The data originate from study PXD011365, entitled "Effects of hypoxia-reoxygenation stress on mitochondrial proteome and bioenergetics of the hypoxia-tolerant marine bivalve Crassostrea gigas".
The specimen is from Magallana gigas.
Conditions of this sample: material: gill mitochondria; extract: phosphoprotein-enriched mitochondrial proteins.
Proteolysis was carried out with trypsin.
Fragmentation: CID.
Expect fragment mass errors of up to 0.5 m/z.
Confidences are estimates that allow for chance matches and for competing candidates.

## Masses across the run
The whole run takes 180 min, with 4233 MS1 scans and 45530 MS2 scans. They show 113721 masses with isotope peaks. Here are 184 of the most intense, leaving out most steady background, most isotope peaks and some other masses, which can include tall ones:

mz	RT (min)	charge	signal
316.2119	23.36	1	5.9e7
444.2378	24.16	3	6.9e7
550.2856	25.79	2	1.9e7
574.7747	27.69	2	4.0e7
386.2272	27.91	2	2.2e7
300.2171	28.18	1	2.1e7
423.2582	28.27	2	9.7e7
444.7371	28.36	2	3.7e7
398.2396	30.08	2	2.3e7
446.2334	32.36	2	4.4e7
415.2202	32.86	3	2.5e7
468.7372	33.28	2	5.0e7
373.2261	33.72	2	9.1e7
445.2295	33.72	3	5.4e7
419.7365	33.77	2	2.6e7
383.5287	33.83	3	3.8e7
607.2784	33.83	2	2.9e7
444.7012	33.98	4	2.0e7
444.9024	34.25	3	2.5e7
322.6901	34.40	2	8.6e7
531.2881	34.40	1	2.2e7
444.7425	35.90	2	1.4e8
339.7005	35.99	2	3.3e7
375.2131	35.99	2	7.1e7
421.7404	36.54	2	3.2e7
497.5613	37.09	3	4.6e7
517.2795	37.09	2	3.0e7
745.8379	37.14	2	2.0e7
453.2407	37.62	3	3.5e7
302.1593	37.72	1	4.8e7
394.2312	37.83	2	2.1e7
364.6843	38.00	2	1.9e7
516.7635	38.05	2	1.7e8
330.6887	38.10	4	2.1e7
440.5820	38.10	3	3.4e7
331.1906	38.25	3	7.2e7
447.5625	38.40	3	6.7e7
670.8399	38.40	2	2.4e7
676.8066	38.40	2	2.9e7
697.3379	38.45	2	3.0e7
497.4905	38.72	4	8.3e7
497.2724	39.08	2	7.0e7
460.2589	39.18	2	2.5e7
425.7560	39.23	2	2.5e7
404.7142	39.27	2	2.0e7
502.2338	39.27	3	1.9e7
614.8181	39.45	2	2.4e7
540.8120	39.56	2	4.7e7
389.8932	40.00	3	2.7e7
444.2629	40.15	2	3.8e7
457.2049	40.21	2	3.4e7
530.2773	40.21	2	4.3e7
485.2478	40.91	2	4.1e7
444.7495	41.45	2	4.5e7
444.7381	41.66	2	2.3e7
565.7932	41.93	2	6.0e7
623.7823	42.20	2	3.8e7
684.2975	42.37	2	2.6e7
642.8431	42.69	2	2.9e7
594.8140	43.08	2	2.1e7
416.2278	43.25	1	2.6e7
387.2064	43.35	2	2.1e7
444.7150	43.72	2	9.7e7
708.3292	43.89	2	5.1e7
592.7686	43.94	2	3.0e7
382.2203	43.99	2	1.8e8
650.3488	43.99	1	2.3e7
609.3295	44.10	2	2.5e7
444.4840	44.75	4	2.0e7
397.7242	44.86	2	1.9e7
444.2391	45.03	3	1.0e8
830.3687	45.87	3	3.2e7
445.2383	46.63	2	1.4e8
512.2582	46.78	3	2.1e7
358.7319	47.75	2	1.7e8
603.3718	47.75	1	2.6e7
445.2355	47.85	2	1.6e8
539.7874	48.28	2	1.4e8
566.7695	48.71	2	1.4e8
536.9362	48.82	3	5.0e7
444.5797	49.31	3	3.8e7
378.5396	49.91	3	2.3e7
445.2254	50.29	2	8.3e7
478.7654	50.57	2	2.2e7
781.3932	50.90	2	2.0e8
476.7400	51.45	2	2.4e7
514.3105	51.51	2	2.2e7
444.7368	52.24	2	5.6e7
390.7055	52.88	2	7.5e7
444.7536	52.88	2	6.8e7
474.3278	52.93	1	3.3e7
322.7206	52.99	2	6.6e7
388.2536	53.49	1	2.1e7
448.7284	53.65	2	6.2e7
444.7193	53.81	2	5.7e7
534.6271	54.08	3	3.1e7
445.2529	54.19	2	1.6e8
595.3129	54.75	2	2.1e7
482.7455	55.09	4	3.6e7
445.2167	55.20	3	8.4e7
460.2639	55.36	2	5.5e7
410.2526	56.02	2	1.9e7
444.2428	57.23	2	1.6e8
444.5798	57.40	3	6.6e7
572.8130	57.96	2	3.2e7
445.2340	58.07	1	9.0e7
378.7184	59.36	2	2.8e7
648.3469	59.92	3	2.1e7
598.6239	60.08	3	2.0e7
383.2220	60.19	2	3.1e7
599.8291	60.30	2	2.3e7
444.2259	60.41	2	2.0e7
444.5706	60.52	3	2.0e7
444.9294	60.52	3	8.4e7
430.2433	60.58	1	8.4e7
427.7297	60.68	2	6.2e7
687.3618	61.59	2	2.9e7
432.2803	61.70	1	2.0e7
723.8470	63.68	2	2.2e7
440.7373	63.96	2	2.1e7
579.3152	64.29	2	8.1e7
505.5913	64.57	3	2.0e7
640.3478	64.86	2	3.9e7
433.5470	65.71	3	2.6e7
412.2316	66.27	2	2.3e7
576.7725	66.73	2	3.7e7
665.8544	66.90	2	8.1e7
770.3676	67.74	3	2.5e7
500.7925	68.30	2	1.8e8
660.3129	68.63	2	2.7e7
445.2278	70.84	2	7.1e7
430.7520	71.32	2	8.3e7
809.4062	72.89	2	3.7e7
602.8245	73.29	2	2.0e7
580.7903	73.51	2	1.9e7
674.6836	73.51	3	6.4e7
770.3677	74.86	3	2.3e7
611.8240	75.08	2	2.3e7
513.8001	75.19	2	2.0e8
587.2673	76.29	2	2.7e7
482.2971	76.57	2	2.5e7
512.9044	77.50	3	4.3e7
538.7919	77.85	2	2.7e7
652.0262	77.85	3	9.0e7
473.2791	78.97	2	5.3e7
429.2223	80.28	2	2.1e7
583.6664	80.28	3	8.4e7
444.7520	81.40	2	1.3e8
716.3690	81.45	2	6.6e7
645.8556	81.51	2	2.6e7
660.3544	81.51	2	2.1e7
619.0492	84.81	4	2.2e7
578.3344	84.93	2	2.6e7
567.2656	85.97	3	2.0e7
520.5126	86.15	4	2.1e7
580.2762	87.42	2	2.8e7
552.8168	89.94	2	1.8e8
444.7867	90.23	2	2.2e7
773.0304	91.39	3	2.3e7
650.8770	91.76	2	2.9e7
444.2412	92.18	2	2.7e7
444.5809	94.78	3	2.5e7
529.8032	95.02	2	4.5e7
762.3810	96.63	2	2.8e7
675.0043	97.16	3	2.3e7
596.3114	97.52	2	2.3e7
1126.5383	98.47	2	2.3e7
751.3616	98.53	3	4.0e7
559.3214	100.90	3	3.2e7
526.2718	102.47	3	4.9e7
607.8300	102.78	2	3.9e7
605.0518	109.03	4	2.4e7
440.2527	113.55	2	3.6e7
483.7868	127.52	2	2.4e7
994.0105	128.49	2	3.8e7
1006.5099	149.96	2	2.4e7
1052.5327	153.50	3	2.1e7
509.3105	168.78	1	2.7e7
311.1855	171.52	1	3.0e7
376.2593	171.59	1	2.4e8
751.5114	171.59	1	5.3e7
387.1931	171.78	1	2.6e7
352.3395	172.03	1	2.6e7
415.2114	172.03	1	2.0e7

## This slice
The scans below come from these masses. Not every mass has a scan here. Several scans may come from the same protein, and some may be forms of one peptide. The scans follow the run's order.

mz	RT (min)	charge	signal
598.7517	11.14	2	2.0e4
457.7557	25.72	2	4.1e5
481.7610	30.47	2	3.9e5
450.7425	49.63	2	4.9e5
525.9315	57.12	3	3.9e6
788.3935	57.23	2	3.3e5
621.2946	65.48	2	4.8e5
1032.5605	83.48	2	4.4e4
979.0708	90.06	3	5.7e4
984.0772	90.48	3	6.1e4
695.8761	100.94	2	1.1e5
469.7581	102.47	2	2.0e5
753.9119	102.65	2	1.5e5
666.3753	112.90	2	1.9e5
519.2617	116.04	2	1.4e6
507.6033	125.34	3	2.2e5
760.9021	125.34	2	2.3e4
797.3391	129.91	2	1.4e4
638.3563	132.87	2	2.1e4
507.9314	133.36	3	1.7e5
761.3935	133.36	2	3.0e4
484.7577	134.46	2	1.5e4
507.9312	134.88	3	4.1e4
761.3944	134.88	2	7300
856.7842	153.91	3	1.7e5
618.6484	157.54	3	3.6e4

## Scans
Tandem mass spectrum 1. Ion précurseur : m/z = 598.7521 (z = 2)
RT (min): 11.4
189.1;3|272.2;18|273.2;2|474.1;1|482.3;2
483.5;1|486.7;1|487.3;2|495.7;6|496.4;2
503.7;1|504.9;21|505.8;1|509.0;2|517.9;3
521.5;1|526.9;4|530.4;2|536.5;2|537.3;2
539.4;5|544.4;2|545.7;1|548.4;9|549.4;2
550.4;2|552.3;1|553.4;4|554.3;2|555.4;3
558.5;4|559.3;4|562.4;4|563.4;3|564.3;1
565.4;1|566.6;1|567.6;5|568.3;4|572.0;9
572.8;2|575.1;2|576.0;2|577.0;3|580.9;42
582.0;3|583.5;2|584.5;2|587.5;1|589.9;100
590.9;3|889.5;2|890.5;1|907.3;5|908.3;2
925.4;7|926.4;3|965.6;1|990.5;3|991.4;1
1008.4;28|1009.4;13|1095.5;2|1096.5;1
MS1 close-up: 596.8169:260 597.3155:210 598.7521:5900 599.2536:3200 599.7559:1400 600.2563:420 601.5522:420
ID: no peptide assigned

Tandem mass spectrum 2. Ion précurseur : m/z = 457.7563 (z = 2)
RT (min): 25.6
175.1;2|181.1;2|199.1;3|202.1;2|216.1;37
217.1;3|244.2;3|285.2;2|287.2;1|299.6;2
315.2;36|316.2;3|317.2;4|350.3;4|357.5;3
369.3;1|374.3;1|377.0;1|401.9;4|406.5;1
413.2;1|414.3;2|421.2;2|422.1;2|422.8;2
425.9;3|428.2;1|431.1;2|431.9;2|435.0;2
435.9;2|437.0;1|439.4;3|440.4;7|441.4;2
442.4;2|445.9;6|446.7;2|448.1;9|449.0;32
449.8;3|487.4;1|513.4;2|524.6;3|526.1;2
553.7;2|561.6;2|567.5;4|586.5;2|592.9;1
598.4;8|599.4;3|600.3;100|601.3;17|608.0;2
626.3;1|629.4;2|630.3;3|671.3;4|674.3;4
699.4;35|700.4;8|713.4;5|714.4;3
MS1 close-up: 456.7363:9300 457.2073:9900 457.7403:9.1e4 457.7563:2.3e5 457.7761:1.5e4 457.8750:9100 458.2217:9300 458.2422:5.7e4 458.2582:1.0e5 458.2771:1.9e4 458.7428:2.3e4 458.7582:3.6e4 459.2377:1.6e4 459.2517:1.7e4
ID: no reliable match

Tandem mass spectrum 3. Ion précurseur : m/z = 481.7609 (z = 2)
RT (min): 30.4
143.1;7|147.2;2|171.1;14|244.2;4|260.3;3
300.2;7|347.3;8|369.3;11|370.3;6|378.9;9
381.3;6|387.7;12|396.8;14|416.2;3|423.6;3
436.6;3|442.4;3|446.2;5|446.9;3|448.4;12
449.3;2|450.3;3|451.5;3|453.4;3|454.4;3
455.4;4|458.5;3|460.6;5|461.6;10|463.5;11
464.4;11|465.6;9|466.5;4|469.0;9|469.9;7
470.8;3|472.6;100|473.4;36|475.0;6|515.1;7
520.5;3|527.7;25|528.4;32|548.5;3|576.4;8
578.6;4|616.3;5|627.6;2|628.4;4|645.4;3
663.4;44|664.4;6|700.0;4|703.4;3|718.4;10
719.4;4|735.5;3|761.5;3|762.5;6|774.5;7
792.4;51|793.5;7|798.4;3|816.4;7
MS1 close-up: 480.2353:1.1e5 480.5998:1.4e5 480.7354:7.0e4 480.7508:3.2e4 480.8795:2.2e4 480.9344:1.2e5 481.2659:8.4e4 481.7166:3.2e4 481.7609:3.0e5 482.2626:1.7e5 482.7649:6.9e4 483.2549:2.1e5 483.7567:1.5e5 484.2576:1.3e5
ID: TVVSTGAAEK
How sure: 0.75
Also possible: n/a
Matched peaks: y1 +K = 147.2 | y3 +AE = 347.3 | y6 +TGA = 576.4 | y7 +S = 663.4 | y8 +V = 762.5 | b3 +TVV = 300.2 | b7 = 616.3 | b9 +AE = 816.4 | y7-H2O = 645.4 | b4-H2O = 369.3 | b9-H2O = 798.4 | precursor-H2O^2 = 472.6 | y7 iso1 = 664.4

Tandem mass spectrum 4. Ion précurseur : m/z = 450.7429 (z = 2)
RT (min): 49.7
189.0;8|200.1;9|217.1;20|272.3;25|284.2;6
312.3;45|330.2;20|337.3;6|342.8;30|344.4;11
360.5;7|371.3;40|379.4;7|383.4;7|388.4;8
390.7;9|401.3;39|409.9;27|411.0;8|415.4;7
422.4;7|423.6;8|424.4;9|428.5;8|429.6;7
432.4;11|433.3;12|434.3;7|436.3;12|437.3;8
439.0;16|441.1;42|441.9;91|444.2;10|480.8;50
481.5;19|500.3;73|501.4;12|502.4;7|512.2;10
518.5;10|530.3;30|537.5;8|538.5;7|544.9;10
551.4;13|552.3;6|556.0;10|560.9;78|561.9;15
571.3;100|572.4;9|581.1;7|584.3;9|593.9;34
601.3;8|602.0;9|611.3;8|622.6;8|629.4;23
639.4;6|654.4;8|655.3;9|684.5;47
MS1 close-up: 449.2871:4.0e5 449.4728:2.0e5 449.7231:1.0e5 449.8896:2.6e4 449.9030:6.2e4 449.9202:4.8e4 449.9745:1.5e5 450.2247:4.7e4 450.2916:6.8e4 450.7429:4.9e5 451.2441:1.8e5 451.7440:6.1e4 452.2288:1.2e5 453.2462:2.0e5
ID: DTLAEVPR
How sure: 0.99
Also possible: n/a
Matched peaks: y2 +PR = 272.3 | y3 +V = 371.3 | y4 +E = 500.3 | y5 +A = 571.3 | y6 +L = 684.5 | y6^2 = 342.8 | b2 +DT = 217.1 | b3 +L = 330.2 | b4 +A = 401.3 | b5 +E = 530.3 | b6 +V = 629.4 | b3-H2O = 312.3 | b4-H2O = 383.4 | b5-H2O = 512.2 | b6-H2O = 611.3 | a2 = 189.0 | precursor-H2O^2 = 441.9 | y4 iso1 = 501.4 | y5 iso1 = 572.4

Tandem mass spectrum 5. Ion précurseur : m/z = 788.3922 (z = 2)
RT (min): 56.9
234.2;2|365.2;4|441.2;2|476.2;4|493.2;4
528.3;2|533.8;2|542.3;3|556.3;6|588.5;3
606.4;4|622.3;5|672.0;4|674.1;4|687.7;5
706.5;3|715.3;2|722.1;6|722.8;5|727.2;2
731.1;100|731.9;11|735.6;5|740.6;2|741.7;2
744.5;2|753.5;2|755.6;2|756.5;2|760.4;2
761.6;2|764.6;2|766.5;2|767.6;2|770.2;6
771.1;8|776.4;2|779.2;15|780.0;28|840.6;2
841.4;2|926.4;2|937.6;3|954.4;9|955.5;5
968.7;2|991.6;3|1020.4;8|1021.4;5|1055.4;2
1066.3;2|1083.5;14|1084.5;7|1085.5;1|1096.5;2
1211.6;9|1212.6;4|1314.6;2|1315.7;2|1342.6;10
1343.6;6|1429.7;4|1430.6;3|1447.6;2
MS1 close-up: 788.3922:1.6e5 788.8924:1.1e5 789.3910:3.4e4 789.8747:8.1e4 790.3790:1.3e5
ID: DNGIRPSTIEQMSK
How sure: 0.99
Also possible: n/a
Matched peaks: y2 +SK = 234.2 | y3 +M = 365.2 | y4 +Q = 493.2 | y5 +E = 622.3 | y9 = 1020.4 | y13^2 = 731.1 | b5 = 556.3 | b8 +PST = 841.4 | b9 +I = 954.4 | b10 +E = 1083.5 | b11 +Q = 1211.6 | b12 +M = 1342.6 | b13 +S = 1429.7 | b13^2 = 715.3 | y4-NH3 = 476.2 | b9-NH3 = 937.6 | a9 = 926.4 | a12 = 1314.6 | precursor-H2O^2 = 779.2 | b9 iso1 = 955.5 | y9 iso1 = 1021.4 | b10 iso1 = 1084.5 | b11 iso1 = 1212.6 | b12 iso1 = 1343.6 | b13 iso1 = 1430.6

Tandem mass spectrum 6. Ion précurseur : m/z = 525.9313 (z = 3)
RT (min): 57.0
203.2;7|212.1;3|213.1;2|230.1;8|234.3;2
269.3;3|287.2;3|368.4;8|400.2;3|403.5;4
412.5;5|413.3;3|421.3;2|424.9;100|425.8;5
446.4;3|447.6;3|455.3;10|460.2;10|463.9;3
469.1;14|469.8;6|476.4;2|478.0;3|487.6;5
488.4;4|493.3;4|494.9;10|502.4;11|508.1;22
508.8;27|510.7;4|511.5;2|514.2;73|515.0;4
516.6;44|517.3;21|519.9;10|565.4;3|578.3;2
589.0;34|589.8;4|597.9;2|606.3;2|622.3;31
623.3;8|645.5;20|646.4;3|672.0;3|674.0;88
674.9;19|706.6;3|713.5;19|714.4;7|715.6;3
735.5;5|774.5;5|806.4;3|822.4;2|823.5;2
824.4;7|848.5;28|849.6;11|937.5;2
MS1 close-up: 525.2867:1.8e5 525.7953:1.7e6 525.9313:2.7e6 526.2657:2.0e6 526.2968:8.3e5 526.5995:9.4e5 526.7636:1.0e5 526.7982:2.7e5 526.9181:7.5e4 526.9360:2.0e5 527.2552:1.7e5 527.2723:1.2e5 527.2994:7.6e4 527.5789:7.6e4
The same neutral mass as scan 5, in a different charge state and at about the same time. Recurring here: scan 5's y2, y4 and y5.
ID: DNGIRPSTIEQMSK
How sure: 0.99
Also possible: n/a
Matched peaks: y2 +SK = 234.3 | y4 +QM = 493.3 | y5 +E = 622.3 | y6 +I = 735.5 | y10^2 = 589.0 | y11^2 +I = 645.5 | y12^2 +G = 674.0 | b2 +DN = 230.1 | b3 +G = 287.2 | b4 +I = 400.2 | b8^2 = 421.3 | b11^2 +IEQ = 606.3 | b12^2 +M = 672.0 | b2-H2O = 212.1 | precursor-H2O^3 = 519.9 | y5 iso1 = 623.3

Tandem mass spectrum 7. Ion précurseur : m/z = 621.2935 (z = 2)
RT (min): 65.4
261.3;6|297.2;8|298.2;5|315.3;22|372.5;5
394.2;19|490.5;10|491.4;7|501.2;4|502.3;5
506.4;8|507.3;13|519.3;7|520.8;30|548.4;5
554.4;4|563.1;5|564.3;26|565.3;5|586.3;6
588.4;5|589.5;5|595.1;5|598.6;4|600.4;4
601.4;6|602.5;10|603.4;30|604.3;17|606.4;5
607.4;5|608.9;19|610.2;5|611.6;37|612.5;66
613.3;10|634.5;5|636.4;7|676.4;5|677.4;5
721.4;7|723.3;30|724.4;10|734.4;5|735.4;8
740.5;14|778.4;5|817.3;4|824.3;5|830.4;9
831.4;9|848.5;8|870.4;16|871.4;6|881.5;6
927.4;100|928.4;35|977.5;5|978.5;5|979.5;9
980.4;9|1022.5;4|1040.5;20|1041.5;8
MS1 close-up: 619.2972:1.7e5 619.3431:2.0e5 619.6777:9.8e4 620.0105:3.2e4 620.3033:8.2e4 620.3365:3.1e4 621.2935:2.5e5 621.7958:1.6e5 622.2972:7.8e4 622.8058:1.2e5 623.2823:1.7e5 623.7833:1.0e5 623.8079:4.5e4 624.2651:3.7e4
ID: NSIGFSEISC[Carbamidomethyl]K
How sure: 0.99
Also possible: n/a
Matched peaks: y3 +SC[Carbamidomethyl]K = 394.2 | y4 +I = 507.3 | y5 +E = 636.4 | y6 +S = 723.3 | y7 +F = 870.4 | y8 +G = 927.4 | y9 +I = 1040.5 | y9^2 = 520.8 | y10^2 +S = 564.3 | b3 +NSI = 315.3 | b5 +GF = 519.3 | b6 +S = 606.4 | b7 +E = 735.4 | b8 +I = 848.5 | y9-H2O = 1022.5 | b3-H2O = 297.2 | b5-H2O = 501.2 | b5-NH3 = 502.3 | b8-H2O = 830.4 | precursor-H2O^2 = 612.5 | y6 iso1 = 724.4 | y7 iso1 = 871.4 | y8 iso1 = 928.4 | y9 iso1 = 1041.5

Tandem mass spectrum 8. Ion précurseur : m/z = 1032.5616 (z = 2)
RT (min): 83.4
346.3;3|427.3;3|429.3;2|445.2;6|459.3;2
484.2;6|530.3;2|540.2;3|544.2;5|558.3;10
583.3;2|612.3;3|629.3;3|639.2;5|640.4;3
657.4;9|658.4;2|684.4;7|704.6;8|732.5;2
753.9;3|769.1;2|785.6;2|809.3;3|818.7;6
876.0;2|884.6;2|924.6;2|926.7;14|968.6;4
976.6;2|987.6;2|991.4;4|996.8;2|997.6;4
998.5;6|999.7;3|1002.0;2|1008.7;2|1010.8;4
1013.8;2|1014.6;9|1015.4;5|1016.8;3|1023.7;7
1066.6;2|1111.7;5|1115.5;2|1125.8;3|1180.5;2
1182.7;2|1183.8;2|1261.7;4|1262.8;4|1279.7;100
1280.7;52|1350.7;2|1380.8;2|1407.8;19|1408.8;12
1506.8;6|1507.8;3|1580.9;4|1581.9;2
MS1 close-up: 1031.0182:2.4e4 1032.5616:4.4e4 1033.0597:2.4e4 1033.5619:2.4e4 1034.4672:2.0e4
ID: IVTDEVKPALNTVTVSSYK
How sure: 0.99
Also possible: n/a
Matched peaks: y4 = 484.2 | y5 +V = 583.3 | y6 +T = 684.4 | y8 +TV = 884.6 | y9 +N = 998.5 | y10 +L = 1111.7 | y11 +A = 1182.7 | y12 +P = 1279.7 | y13 +K = 1407.8 | y14 +V = 1506.8 | y16^2 +DE = 876.0 | y17^2 +T = 926.7 | b4 = 429.3 | b5 +E = 558.3 | b6 +V = 657.4 | b7 +K = 785.6 | b10 +PAL = 1066.6 | b13 +NTV = 1380.8 | b15 +TV = 1580.9 | y12-H2O = 1261.7 | b5-H2O = 540.2 | a5 = 530.3 | a6 = 629.3 | precursor-H2O^2 = 1023.7 | b6 iso1 = 658.4 | y11 iso1 = 1183.8 | y12 iso1 = 1280.7 | y13 iso1 = 1408.8 | y14 iso1 = 1507.8 | b15 iso1 = 1581.9

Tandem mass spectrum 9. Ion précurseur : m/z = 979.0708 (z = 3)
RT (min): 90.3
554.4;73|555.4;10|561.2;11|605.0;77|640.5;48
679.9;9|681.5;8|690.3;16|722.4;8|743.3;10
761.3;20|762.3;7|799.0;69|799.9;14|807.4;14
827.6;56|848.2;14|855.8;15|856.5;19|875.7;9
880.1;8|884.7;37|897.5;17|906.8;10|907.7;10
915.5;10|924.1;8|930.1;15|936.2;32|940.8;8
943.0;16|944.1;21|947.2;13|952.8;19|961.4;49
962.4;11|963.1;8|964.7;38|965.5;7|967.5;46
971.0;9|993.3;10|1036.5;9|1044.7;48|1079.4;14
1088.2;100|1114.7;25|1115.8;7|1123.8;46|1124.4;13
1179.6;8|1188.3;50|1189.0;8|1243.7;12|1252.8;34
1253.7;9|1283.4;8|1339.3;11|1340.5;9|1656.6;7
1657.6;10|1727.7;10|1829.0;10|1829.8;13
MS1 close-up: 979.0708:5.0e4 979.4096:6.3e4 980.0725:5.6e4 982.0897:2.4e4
ID: [Acetyl]-SSSQEEASC[Carbamidomethyl]C[Carbamidomethyl]GGGPGYATPLDAMNHGPR
How sure: 0.99
Also possible: n/a
Matched peaks: y8 = 897.5 | y10^2 +PL = 554.4 | y11^2 +T = 605.0 | y12^2 +A = 640.5 | y15^2 +PGY = 799.0 | y16^2 +G = 827.6 | y18^2 +GG = 884.7 | y19^2 +C[Carbamidomethyl] = 964.7 | y20^2 +C[Carbamidomethyl] = 1044.7 | y21^2 +S = 1088.2 | y22^2 +A = 1123.8 | y23^2 +E = 1188.3 | y24^2 +E = 1252.8 | y27^3 +SSQ = 936.2 | b5 = 561.2 | b6 +E = 690.3 | b7 +A = 761.3 | b8 +S = 848.2 | b13 = 1339.3 | b16 +PGY = 1656.6 | b17 +A = 1727.7 | y22-H2O^2 = 1114.7 | y24-H2O^2 = 1243.7 | b7-H2O = 743.3 | b7 iso1 = 762.3 | b13 iso1 = 1340.5

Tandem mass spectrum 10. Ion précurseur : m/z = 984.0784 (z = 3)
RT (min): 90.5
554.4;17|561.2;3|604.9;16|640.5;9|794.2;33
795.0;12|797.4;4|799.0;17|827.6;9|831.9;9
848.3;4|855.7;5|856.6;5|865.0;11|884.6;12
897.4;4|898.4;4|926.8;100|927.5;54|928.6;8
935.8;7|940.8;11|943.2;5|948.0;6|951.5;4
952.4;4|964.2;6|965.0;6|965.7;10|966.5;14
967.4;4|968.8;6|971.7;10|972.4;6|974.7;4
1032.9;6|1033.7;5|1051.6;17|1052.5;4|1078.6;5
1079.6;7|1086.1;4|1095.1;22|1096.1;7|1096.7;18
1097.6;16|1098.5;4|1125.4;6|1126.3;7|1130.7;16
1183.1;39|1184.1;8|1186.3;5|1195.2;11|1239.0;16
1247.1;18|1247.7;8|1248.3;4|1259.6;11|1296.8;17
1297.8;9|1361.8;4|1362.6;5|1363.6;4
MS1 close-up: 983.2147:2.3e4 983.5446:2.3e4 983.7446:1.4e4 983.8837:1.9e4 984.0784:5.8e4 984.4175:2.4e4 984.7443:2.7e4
ID: [Carbamidomethyl]-SSSQEEASC[Carbamidomethyl]C[Carbamidomethyl]GGGPGYATPLDAMNHGPR
How sure: 0.30
Also possible: n/a
Matched peaks: y8 = 897.4 | y10^2 +PL = 554.4 | y11^2 +T = 604.9 | y12^2 +A = 640.5 | y15^2 +PGY = 799.0 | y18^2 +GGG = 884.6 | b10 = 1183.1 | y16^2 or b16-H2O^2 = 827.6 | b10 iso1 = 1184.1

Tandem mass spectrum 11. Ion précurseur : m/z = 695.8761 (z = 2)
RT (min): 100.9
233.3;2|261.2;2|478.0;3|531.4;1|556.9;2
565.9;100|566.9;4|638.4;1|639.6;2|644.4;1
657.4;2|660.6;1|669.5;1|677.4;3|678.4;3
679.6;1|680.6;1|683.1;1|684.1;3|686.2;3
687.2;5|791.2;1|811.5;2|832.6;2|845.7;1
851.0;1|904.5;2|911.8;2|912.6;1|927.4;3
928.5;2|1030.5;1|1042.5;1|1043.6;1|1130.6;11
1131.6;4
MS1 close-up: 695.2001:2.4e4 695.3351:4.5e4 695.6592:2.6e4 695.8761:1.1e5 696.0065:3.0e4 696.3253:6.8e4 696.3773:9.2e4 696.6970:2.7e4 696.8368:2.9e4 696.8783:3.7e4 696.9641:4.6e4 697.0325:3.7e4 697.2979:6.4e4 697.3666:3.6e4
ID: LFPEETEAILTK
How sure: 0.90
Also possible: n/a
Matched peaks: y10 = 1130.6 | y10^2 = 565.9 | y6-NH3 = 657.4 | y10-H2O^2 = 556.9 | y10 iso1 = 1131.6

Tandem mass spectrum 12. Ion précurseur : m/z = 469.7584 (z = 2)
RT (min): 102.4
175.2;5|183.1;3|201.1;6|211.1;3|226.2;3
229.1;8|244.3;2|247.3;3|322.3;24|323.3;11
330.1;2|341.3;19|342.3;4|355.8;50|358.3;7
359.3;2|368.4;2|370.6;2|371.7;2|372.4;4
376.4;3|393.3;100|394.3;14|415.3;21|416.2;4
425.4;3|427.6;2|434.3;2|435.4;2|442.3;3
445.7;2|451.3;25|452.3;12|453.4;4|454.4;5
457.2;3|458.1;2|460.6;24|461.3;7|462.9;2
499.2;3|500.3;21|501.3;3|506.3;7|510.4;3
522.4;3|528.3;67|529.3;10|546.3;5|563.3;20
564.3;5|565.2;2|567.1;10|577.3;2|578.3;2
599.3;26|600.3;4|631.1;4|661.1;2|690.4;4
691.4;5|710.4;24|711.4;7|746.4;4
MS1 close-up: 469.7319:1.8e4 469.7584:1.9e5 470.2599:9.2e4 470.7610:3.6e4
ID: EVFGLAFR
How sure: 0.99
Also possible: n/a
Matched peaks: y1 +R = 175.2 | y2 +F = 322.3 | y3 +A = 393.3 | y4 +L = 506.3 | y5 +G = 563.3 | y6 +F = 710.4 | y6^2 = 355.8 | b2 +EV = 229.1 | b5 +FGL = 546.3 | b2-H2O = 211.1 | b3-H2O = 358.3 | b4-H2O = 415.3 | b5-H2O = 528.3 | b6-H2O = 599.3 | b7-H2O = 746.4 | a2 = 201.1 | precursor-H2O^2 = 460.6 | b3-H2O iso1 = 359.3 | y3 iso1 = 394.3 | b4-H2O iso1 = 416.2 | b5-H2O iso1 = 529.3 | y5 iso1 = 564.3 | b6-H2O iso1 = 600.3 | y6 iso1 = 711.4

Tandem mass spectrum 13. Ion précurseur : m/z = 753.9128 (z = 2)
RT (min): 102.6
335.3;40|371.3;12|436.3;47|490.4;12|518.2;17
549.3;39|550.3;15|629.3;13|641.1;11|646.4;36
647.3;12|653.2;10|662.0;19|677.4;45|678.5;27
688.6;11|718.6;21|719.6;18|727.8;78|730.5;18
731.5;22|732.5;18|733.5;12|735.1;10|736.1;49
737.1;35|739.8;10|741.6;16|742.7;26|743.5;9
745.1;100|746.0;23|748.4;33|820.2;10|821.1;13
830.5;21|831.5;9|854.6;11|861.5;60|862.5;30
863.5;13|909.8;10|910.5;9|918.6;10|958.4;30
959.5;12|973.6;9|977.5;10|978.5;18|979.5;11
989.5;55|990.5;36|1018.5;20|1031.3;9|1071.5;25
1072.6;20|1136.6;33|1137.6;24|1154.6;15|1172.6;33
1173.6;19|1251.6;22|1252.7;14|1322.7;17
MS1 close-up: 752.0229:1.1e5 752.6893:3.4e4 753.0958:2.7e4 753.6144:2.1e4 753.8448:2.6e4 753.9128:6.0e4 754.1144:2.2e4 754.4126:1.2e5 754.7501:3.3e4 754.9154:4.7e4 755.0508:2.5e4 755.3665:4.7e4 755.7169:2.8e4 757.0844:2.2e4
ID: LAADFQLAQLTSTK
How sure: 0.99
Also possible: n/a
Matched peaks: y3 +STK = 335.3 | y4 +T = 436.3 | y5 +L = 549.3 | y6 +Q = 677.4 | y7 +A = 748.4 | y8 +L = 861.5 | y9 +Q = 989.5 | y10 +F = 1136.6 | y11 +D = 1251.6 | y12 +A = 1322.7 | y12^2 = 662.0 | b4 = 371.3 | b5 +F = 518.2 | b6 +Q = 646.4 | b8 +LA = 830.5 | b9 +Q = 958.4 | b10 +L = 1071.5 | b11 +T = 1172.6 | b6-NH3 = 629.3 | b11-H2O = 1154.6 | precursor-H2O^2 = 745.1 | y5 iso1 = 550.3 | b6 iso1 = 647.3 | b8 iso1 = 831.5 | y8 iso1 = 862.5 | b9 iso1 = 959.5 | y9 iso1 = 990.5 | b10 iso1 = 1072.6 | y10 iso1 = 1137.6 | b11 iso1 = 1173.6 | y11 iso1 = 1252.7

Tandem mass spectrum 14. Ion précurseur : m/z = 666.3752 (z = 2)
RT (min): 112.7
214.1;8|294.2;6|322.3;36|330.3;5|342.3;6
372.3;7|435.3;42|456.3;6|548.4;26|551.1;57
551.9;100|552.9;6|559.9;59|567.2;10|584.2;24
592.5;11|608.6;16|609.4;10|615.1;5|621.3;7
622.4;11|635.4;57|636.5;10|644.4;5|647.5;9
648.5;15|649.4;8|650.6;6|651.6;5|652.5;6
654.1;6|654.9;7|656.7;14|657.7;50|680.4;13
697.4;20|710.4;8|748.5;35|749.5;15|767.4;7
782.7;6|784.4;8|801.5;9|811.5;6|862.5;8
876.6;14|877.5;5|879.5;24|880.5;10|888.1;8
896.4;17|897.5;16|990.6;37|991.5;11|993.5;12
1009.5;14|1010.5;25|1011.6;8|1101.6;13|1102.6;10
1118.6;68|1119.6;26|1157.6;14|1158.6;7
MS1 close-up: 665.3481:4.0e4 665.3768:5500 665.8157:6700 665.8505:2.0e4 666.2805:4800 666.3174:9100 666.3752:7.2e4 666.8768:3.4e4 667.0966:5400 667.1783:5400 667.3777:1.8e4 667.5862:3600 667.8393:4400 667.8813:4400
ID: [Carbamidomethyl]-GVQNQLSLLFR
How sure: 0.80
Also possible: n/a
Matched peaks: y2 +FR = 322.3 | y3 +L = 435.3 | y4 +L = 548.4 | y5 +S = 635.4 | y6 +L = 748.5 | y7 +Q = 876.6 | y8 +N = 990.6 | y9 +Q = 1118.6 | y9^2 = 559.9 | b2 +[Carbamidomethyl]-GV = 214.1 | b3 +Q = 342.3 | b4 +N = 456.3 | b5 +Q = 584.2 | b6 +L = 697.4 | b7 +S = 784.4 | b8 +L = 897.5 | b9 +L = 1010.5 | b10 +F = 1157.6 | b5-NH3 = 567.2 | b6-NH3 = 680.4 | b7-NH3 = 767.4 | b8-H2O = 879.5 | b9-NH3 = 993.5 | precursor-H2O^2 = 657.7 | y5 iso1 = 636.5 | y6 iso1 = 749.5 | y7 iso1 = 877.5 | y8 iso1 = 991.5 | b9 iso1 = 1011.6 | y9 iso1 = 1119.6 | b10 iso1 = 1158.6

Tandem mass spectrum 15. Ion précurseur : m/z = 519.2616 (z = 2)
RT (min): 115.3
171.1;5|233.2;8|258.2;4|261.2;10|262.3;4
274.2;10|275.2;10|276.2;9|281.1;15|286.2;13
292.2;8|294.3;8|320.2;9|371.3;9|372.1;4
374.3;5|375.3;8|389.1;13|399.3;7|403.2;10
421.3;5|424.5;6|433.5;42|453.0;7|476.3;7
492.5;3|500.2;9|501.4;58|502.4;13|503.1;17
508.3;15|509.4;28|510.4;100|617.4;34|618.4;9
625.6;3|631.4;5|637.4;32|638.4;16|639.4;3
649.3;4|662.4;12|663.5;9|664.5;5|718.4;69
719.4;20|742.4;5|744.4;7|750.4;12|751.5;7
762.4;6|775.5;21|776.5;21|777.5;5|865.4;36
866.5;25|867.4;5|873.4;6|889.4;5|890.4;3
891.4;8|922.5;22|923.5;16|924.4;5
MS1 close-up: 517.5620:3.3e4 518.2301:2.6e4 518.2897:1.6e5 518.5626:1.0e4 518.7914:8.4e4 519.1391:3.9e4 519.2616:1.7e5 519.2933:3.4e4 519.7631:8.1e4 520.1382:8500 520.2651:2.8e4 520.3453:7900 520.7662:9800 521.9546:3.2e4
ID: N[Deamidated]GFTDLLEK
How sure: 0.98
Also possible: n/a
Matched peaks: y3 +LEK = 389.1 | y4 +L = 502.4 | y5 +D = 617.4 | y6 +T = 718.4 | y7 +F = 865.4 | y7^2 = 433.5 | y8 +G = 922.5 | b3 +N[Deamidated]GF = 320.2 | b4 +T = 421.3 | b6 +DL = 649.3 | b7 +L = 762.4 | b8 +E = 891.4 | y2-H2O = 258.2 | y3-H2O = 371.3 | b4-H2O = 403.2 | b6-H2O = 631.4 | b7-H2O = 744.4 | b8-H2O = 873.4 | a3 = 292.2 | precursor-H2O^2 = 510.4 | y5 iso1 = 618.4 | y6 iso1 = 719.4 | y7 iso1 = 866.5 | y8 iso1 = 923.5

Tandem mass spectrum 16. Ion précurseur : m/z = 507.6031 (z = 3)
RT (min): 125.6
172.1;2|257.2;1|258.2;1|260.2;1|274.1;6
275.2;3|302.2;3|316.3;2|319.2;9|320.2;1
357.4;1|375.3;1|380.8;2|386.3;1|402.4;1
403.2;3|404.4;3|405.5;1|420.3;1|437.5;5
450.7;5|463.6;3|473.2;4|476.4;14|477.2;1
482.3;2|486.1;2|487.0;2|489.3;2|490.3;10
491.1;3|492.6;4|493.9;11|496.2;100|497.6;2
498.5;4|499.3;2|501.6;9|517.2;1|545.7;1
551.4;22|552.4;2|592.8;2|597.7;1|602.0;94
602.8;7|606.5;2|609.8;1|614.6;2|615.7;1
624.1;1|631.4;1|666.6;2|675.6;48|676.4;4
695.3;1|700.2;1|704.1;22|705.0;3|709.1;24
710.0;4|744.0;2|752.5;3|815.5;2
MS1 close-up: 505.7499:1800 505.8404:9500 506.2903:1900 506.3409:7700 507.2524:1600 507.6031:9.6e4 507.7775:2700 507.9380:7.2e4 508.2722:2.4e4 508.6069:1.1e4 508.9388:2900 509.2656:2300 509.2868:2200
ID: NGFTDLLEKVEQK
How sure: 0.99
Also possible: n/a
Matched peaks: y3 +EQK = 404.4 | y8^2 = 493.9 | y9^2 +D = 551.4 | y10^2 +T = 602.0 | y11^2 +F = 675.6 | y12^2 +G = 704.1 | b2 +NG = 172.1 | b3 +F = 319.2 | b4-NH3 = 403.2 | precursor-H2O^3 = 501.6 | y3 iso1 = 405.5

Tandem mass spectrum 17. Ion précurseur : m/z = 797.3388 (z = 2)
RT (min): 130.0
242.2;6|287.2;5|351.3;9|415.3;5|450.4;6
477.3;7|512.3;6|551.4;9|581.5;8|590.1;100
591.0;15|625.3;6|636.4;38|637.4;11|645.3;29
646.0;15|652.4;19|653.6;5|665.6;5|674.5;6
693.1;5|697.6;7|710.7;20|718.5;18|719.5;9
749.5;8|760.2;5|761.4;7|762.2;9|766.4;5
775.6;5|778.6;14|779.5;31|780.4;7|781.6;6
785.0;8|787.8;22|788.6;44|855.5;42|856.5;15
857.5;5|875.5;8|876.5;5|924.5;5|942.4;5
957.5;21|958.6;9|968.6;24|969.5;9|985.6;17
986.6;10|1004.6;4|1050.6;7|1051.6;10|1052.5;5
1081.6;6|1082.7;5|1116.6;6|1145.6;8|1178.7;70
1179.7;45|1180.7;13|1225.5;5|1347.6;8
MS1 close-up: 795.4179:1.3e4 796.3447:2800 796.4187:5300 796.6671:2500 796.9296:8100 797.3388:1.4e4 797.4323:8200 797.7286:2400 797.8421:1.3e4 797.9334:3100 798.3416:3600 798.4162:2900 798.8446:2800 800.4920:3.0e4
ID: none found

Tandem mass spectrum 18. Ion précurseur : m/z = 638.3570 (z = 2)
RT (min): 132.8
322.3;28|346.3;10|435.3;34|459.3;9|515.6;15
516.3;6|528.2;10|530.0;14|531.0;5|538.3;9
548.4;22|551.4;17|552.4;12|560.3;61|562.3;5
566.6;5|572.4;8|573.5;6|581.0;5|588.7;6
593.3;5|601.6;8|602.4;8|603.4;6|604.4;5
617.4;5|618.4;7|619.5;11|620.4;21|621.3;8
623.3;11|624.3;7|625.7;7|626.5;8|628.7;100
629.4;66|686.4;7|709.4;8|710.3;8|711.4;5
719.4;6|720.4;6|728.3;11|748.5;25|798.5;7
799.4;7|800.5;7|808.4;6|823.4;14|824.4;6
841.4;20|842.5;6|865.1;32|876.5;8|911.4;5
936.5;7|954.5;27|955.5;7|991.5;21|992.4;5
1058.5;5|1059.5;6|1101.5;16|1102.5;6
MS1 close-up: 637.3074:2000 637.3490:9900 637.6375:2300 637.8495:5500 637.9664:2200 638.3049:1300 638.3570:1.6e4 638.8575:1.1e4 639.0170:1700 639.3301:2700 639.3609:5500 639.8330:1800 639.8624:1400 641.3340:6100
ID: GVQN[Deamidated]QLSLLFR
How sure: 0.95
Also possible: n/a
Matched peaks: y2 +FR = 322.3 | y3 +L = 435.3 | y4 +L = 548.4 | y6 +LS = 748.5 | y7 +Q = 876.5 | y8 +N[Deamidated] = 991.5 | y9^2 +Q = 560.3 | b5 = 528.2 | b7 +LS = 728.3 | b8 +L = 841.4 | b9 +L = 954.5 | b10 +F = 1101.5 | y5-H2O = 617.4 | y5-NH3 = 618.4 | b6-H2O = 623.3 | b8-H2O = 823.4 | b9-H2O = 936.5 | b8 iso1 = 842.5 | b9 iso1 = 955.5 | y8 iso1 = 992.4

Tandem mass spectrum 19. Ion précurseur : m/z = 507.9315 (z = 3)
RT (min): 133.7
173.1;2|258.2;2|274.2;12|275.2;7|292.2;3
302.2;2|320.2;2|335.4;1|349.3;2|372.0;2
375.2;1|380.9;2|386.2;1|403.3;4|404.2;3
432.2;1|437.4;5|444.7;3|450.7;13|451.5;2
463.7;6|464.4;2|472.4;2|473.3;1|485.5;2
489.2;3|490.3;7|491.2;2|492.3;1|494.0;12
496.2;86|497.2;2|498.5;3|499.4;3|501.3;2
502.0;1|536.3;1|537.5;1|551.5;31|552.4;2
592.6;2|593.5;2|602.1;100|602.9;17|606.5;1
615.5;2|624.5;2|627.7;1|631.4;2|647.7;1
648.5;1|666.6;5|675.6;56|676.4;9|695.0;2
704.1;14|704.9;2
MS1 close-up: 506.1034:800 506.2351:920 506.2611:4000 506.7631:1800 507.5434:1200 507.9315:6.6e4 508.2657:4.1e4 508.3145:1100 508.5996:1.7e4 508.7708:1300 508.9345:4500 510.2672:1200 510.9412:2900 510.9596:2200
Relative to scan 16, the neutral mass is about 0.99 Da heavier. The peaks in common include scan 16's y8^2, y9^2, y10^2, y11^2 and y12^2.
ID: N[Deamidated]GFTDLLEKVEQK
How sure: 0.98
Also possible: n/a
Matched peaks: y8^2 = 494.0 | y9^2 +D = 551.5 | y10^2 +T = 602.1 | y11^2 +F = 675.6 | y11^3 = 450.7 | y12^2 +G = 704.1 | b11^2 = 624.5

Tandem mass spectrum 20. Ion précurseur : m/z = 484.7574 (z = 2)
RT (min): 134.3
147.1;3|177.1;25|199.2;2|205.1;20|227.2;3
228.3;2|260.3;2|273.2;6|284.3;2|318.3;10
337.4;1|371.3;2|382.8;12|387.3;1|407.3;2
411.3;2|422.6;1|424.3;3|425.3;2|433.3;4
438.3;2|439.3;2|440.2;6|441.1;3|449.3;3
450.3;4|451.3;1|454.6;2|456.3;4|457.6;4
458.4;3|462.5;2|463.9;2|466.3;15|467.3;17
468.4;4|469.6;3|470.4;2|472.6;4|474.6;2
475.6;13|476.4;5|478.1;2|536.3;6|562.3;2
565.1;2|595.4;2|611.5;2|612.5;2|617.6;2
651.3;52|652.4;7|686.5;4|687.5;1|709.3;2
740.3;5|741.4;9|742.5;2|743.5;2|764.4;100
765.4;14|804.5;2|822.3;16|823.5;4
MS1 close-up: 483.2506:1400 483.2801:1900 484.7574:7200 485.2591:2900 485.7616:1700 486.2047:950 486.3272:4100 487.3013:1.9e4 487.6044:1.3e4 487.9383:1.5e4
ID: GFLDEFIK
How sure: 0.99
Also possible: n/a
Matched peaks: y1 +K = 147.1 | y2 +I = 260.3 | y3 +F = 407.3 | y4 +E = 536.3 | y5 +D = 651.3 | y6 +L = 764.4 | y6^2 = 382.8 | y7^2 +F = 456.3 | b2 +GF = 205.1 | b3 +L = 318.3 | b4 +D = 433.3 | b7 +EFI = 822.3 | b7-H2O = 804.5 | a2 = 177.1 | precursor-H2O^2 = 475.6 | y5 iso1 = 652.4 | y6 iso1 = 765.4 | b7 iso1 = 823.5

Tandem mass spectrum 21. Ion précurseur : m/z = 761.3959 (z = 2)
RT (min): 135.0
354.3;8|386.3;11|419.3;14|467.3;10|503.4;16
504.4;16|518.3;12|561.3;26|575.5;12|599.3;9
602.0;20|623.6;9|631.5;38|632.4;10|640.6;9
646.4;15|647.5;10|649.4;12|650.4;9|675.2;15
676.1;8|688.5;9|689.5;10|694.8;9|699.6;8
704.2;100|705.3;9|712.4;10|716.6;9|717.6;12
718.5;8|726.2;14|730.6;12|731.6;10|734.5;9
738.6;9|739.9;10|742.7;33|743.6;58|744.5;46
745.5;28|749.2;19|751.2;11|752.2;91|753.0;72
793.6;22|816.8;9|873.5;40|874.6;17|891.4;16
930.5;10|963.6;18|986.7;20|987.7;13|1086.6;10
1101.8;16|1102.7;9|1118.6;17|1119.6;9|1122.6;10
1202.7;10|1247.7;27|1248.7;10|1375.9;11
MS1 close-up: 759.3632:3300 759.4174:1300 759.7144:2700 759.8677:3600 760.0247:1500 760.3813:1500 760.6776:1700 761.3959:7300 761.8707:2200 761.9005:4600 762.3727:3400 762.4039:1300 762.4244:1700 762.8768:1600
Relative to scan 15, the neutral mass is about 484.27 Da heavier. Recurring here: that scan's b6 and b8. Shifted by that mass: scan 15's y3 to 873.5 (y7 here), y4 to 986.7 (y8 here), y5 to 1101.8 (y9 here), y6 to 1202.7 (y10 here).
ID: N[Deamidated]GFTDLLEKVEQK
How sure: 0.95
Also possible: n/a
Matched peaks: y4 = 503.4 | y5 +K = 631.5 | y7 +LE = 873.5 | y8 +L = 986.7 | y9 +D = 1101.8 | y10 +T = 1202.7 | y10^2 = 602.0 | y12^2 +GF = 704.2 | b6 = 649.4 | b8 +LE = 891.4 | b10 +KV = 1118.6 | b11 +E = 1247.7 | b12 +Q = 1375.9 | y3-H2O = 386.3 | b5-H2O = 518.3 | precursor-H2O^2 = 752.2 | y5 iso1 = 632.4 | y7 iso1 = 874.6 | y8 iso1 = 987.7 | y9 iso1 = 1102.7 | b10 iso1 = 1119.6 | b11 iso1 = 1248.7

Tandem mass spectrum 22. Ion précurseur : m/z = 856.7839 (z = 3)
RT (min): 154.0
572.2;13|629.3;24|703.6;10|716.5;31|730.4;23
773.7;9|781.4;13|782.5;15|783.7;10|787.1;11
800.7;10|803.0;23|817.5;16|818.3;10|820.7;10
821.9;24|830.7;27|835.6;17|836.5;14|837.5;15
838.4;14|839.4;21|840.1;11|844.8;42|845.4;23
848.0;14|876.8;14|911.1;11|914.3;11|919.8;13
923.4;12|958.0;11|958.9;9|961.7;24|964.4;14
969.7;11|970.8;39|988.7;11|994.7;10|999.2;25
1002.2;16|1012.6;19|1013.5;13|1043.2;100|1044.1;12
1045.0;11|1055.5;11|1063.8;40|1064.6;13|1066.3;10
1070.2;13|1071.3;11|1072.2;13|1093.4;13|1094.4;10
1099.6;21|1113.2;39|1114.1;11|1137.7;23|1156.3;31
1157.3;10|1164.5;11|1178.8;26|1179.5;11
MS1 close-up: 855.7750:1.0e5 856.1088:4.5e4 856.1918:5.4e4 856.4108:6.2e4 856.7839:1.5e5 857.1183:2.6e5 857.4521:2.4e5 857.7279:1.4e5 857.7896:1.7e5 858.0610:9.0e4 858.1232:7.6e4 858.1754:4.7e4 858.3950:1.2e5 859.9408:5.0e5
ID: TLASKPALLEIPAVAEFSTGEVMGH
How sure: 0.99
Also possible: n/a
Matched peaks: y5 = 572.2 | y6 +G = 629.3 | y7 +T = 730.4 | y8 +S = 817.5 | y9 +F = 964.4 | y11 +AE = 1164.5 | y14^2 +PAV = 716.5 | y16^2 +EI = 837.5 | b8 = 782.5 | b11 +LEI = 1137.7 | b16^2 = 803.0 | b17^2 +F = 876.8 | b19^2 +ST = 970.8 | b20^2 +G = 999.2 | b21^2 +E = 1063.8 | b22^2 +V = 1113.2 | b23^2 +M = 1178.8 | y8 iso1 = 818.3

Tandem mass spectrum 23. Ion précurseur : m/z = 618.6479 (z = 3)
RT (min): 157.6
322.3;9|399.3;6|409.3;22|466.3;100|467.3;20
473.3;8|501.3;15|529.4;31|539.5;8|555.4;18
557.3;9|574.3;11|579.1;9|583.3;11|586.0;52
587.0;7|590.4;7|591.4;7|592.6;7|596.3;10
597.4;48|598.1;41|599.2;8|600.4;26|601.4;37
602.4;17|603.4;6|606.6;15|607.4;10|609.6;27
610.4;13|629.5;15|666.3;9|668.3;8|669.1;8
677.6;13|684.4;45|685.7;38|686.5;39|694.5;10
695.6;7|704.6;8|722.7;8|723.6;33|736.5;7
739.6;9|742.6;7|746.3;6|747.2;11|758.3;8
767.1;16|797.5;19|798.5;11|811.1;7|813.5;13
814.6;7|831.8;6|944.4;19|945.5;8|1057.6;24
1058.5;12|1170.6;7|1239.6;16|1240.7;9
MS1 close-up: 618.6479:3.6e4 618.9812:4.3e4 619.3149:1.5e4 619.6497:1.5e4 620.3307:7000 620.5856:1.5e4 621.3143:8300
ID: SGAEGVLQAMLLSMGSFR
How sure: 0.99
Also possible: n/a
Matched peaks: y2 +FR = 322.3 | y3 +S = 409.3 | y4 +G = 466.3 | y5 +M = 597.4 | y6 +S = 684.4 | y7 +L = 797.5 | y7^2 = 399.3 | y12^2 = 677.6 | b6 = 501.3 | b8 +LQ = 742.6 | b9 +A = 813.5 | b10 +M = 944.4 | b11 +L = 1057.6 | b11^2 = 529.4 | b12 +L = 1170.6 | b12^2 = 586.0 | b13^2 +S = 629.5 | b15^2 +MG = 723.6 | b16^2 +S = 767.1 | y12-H2O^2 = 668.3 | y15-H2O^2 = 811.1 | b7-H2O = 596.3 | y4 iso1 = 467.3 | y7 iso1 = 798.5 | b9 iso1 = 814.6 | b10 iso1 = 945.5 | b11 iso1 = 1058.5

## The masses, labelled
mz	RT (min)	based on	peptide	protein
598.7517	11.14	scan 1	no label	-
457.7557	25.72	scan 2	no label	-
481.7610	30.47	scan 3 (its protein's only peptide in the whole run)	TVVSTGAAEK (uncertain)	Uncharacterized protein (A0A8W8M7J5), if the peptide is right (rests on one peptide)
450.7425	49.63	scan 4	DTLAEVPR	a variant or close relative of Tetraspanin (A0A8W8KQ10)
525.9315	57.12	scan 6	DNGIRPSTIEQMSK	acetyl-CoA C-acyltransferase (A0A8W8KQB7)
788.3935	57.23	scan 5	DNGIRPSTIEQMSK	acetyl-CoA C-acyltransferase (A0A8W8KQB7)
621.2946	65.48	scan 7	NSIGFSEISC[Carbamidomethyl]K	39S ribosomal protein L37, mitochondrial (A0A8W8L4U2)
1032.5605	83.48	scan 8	IVTDEVKPALNTVTVSSYK	Tetraspanin (A0A8W8KQ10)
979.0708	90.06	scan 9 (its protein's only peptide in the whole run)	[Acetyl]-SSSQEEASC[Carbamidomethyl]C[Carbamidomethyl]GGGPGYATPLDAMNHGPR	Methanethiol oxidase (A0A8W8INI8) (rests on one peptide)
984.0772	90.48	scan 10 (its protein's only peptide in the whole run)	[Carbamidomethyl]-SSSQEEASC[Carbamidomethyl]C[Carbamidomethyl]GGGPGYATPLDAMNHGPR (only a guess)	Methanethiol oxidase (A0A8W8INI8), if the peptide is right (rests on one peptide)
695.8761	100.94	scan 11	LFPEETEAILTK	E3 UFM1-protein ligase 1 (K1QBJ7)
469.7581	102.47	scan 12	EVFGLAFR	Receptor expression-enhancing protein (A0A8W8HL13)
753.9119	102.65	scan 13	LAADFQLAQLTSTK	E3 UFM1-protein ligase 1 (K1QBJ7)
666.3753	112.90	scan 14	[Carbamidomethyl]-GVQNQLSLLFR (uncertain)	acetyl-CoA C-acyltransferase (A0A8W8KQB7), if the peptide is right
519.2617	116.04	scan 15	N[Deamidated]GFTDLLEK	Receptor expression-enhancing protein (A0A8W8HL13)
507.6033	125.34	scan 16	NGFTDLLEKVEQK	Receptor expression-enhancing protein (A0A8W8HL13)
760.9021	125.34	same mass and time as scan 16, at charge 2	NGFTDLLEKVEQK	Receptor expression-enhancing protein (A0A8W8HL13)
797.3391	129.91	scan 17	no label	-
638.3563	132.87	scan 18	GVQN[Deamidated]QLSLLFR	acetyl-CoA C-acyltransferase (A0A8W8KQB7)
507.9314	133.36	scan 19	N[Deamidated]GFTDLLEKVEQK	Receptor expression-enhancing protein (A0A8W8HL13)
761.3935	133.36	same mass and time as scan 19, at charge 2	N[Deamidated]GFTDLLEKVEQK	Receptor expression-enhancing protein (A0A8W8HL13)
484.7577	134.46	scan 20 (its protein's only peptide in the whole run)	GFLDEFIK	Myosin-IXa (K1R5M2) (rests on one peptide)
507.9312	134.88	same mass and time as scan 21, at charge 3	N[Deamidated]GFTDLLEKVEQK	Receptor expression-enhancing protein (A0A8W8HL13)
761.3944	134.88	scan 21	N[Deamidated]GFTDLLEKVEQK	Receptor expression-enhancing protein (A0A8W8HL13)
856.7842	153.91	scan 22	TLASKPALLEIPAVAEFSTGEVMGH	acetyl-CoA C-acyltransferase (A0A8W8KQB7)
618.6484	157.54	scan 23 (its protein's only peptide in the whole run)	SGAEGVLQAMLLSMGSFR	Uncharacterized protein (A0A8W8N6E6) (rests on one peptide)

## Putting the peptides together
- Scans 4 and 8: 2 peptides of Tetraspanin (A0A8W8KQ10, Magallana gigas) or of its close relatives.
- Scans 5, 6, 18 and 22: 3 peptides of acetyl-CoA C-acyltransferase (A0A8W8KQB7, Magallana gigas). These scans cover residues 182-217 and 271-284 of its 468 residues. Scan 14 may belong here too.
- Scans 11 and 13: 2 peptides of E3 UFM1-protein ligase 1 (CGI_10010625, K1QBJ7, Magallana gigas). These scans cover residues 10-23 and 640-651 of its 863 residues.
- Scans 12, 15, 16, 19 and 21: 3 peptides of Receptor expression-enhancing protein (A0A8W8HL13, Magallana gigas). These scans cover residues 24-36 and 172-179 of its 212 residues.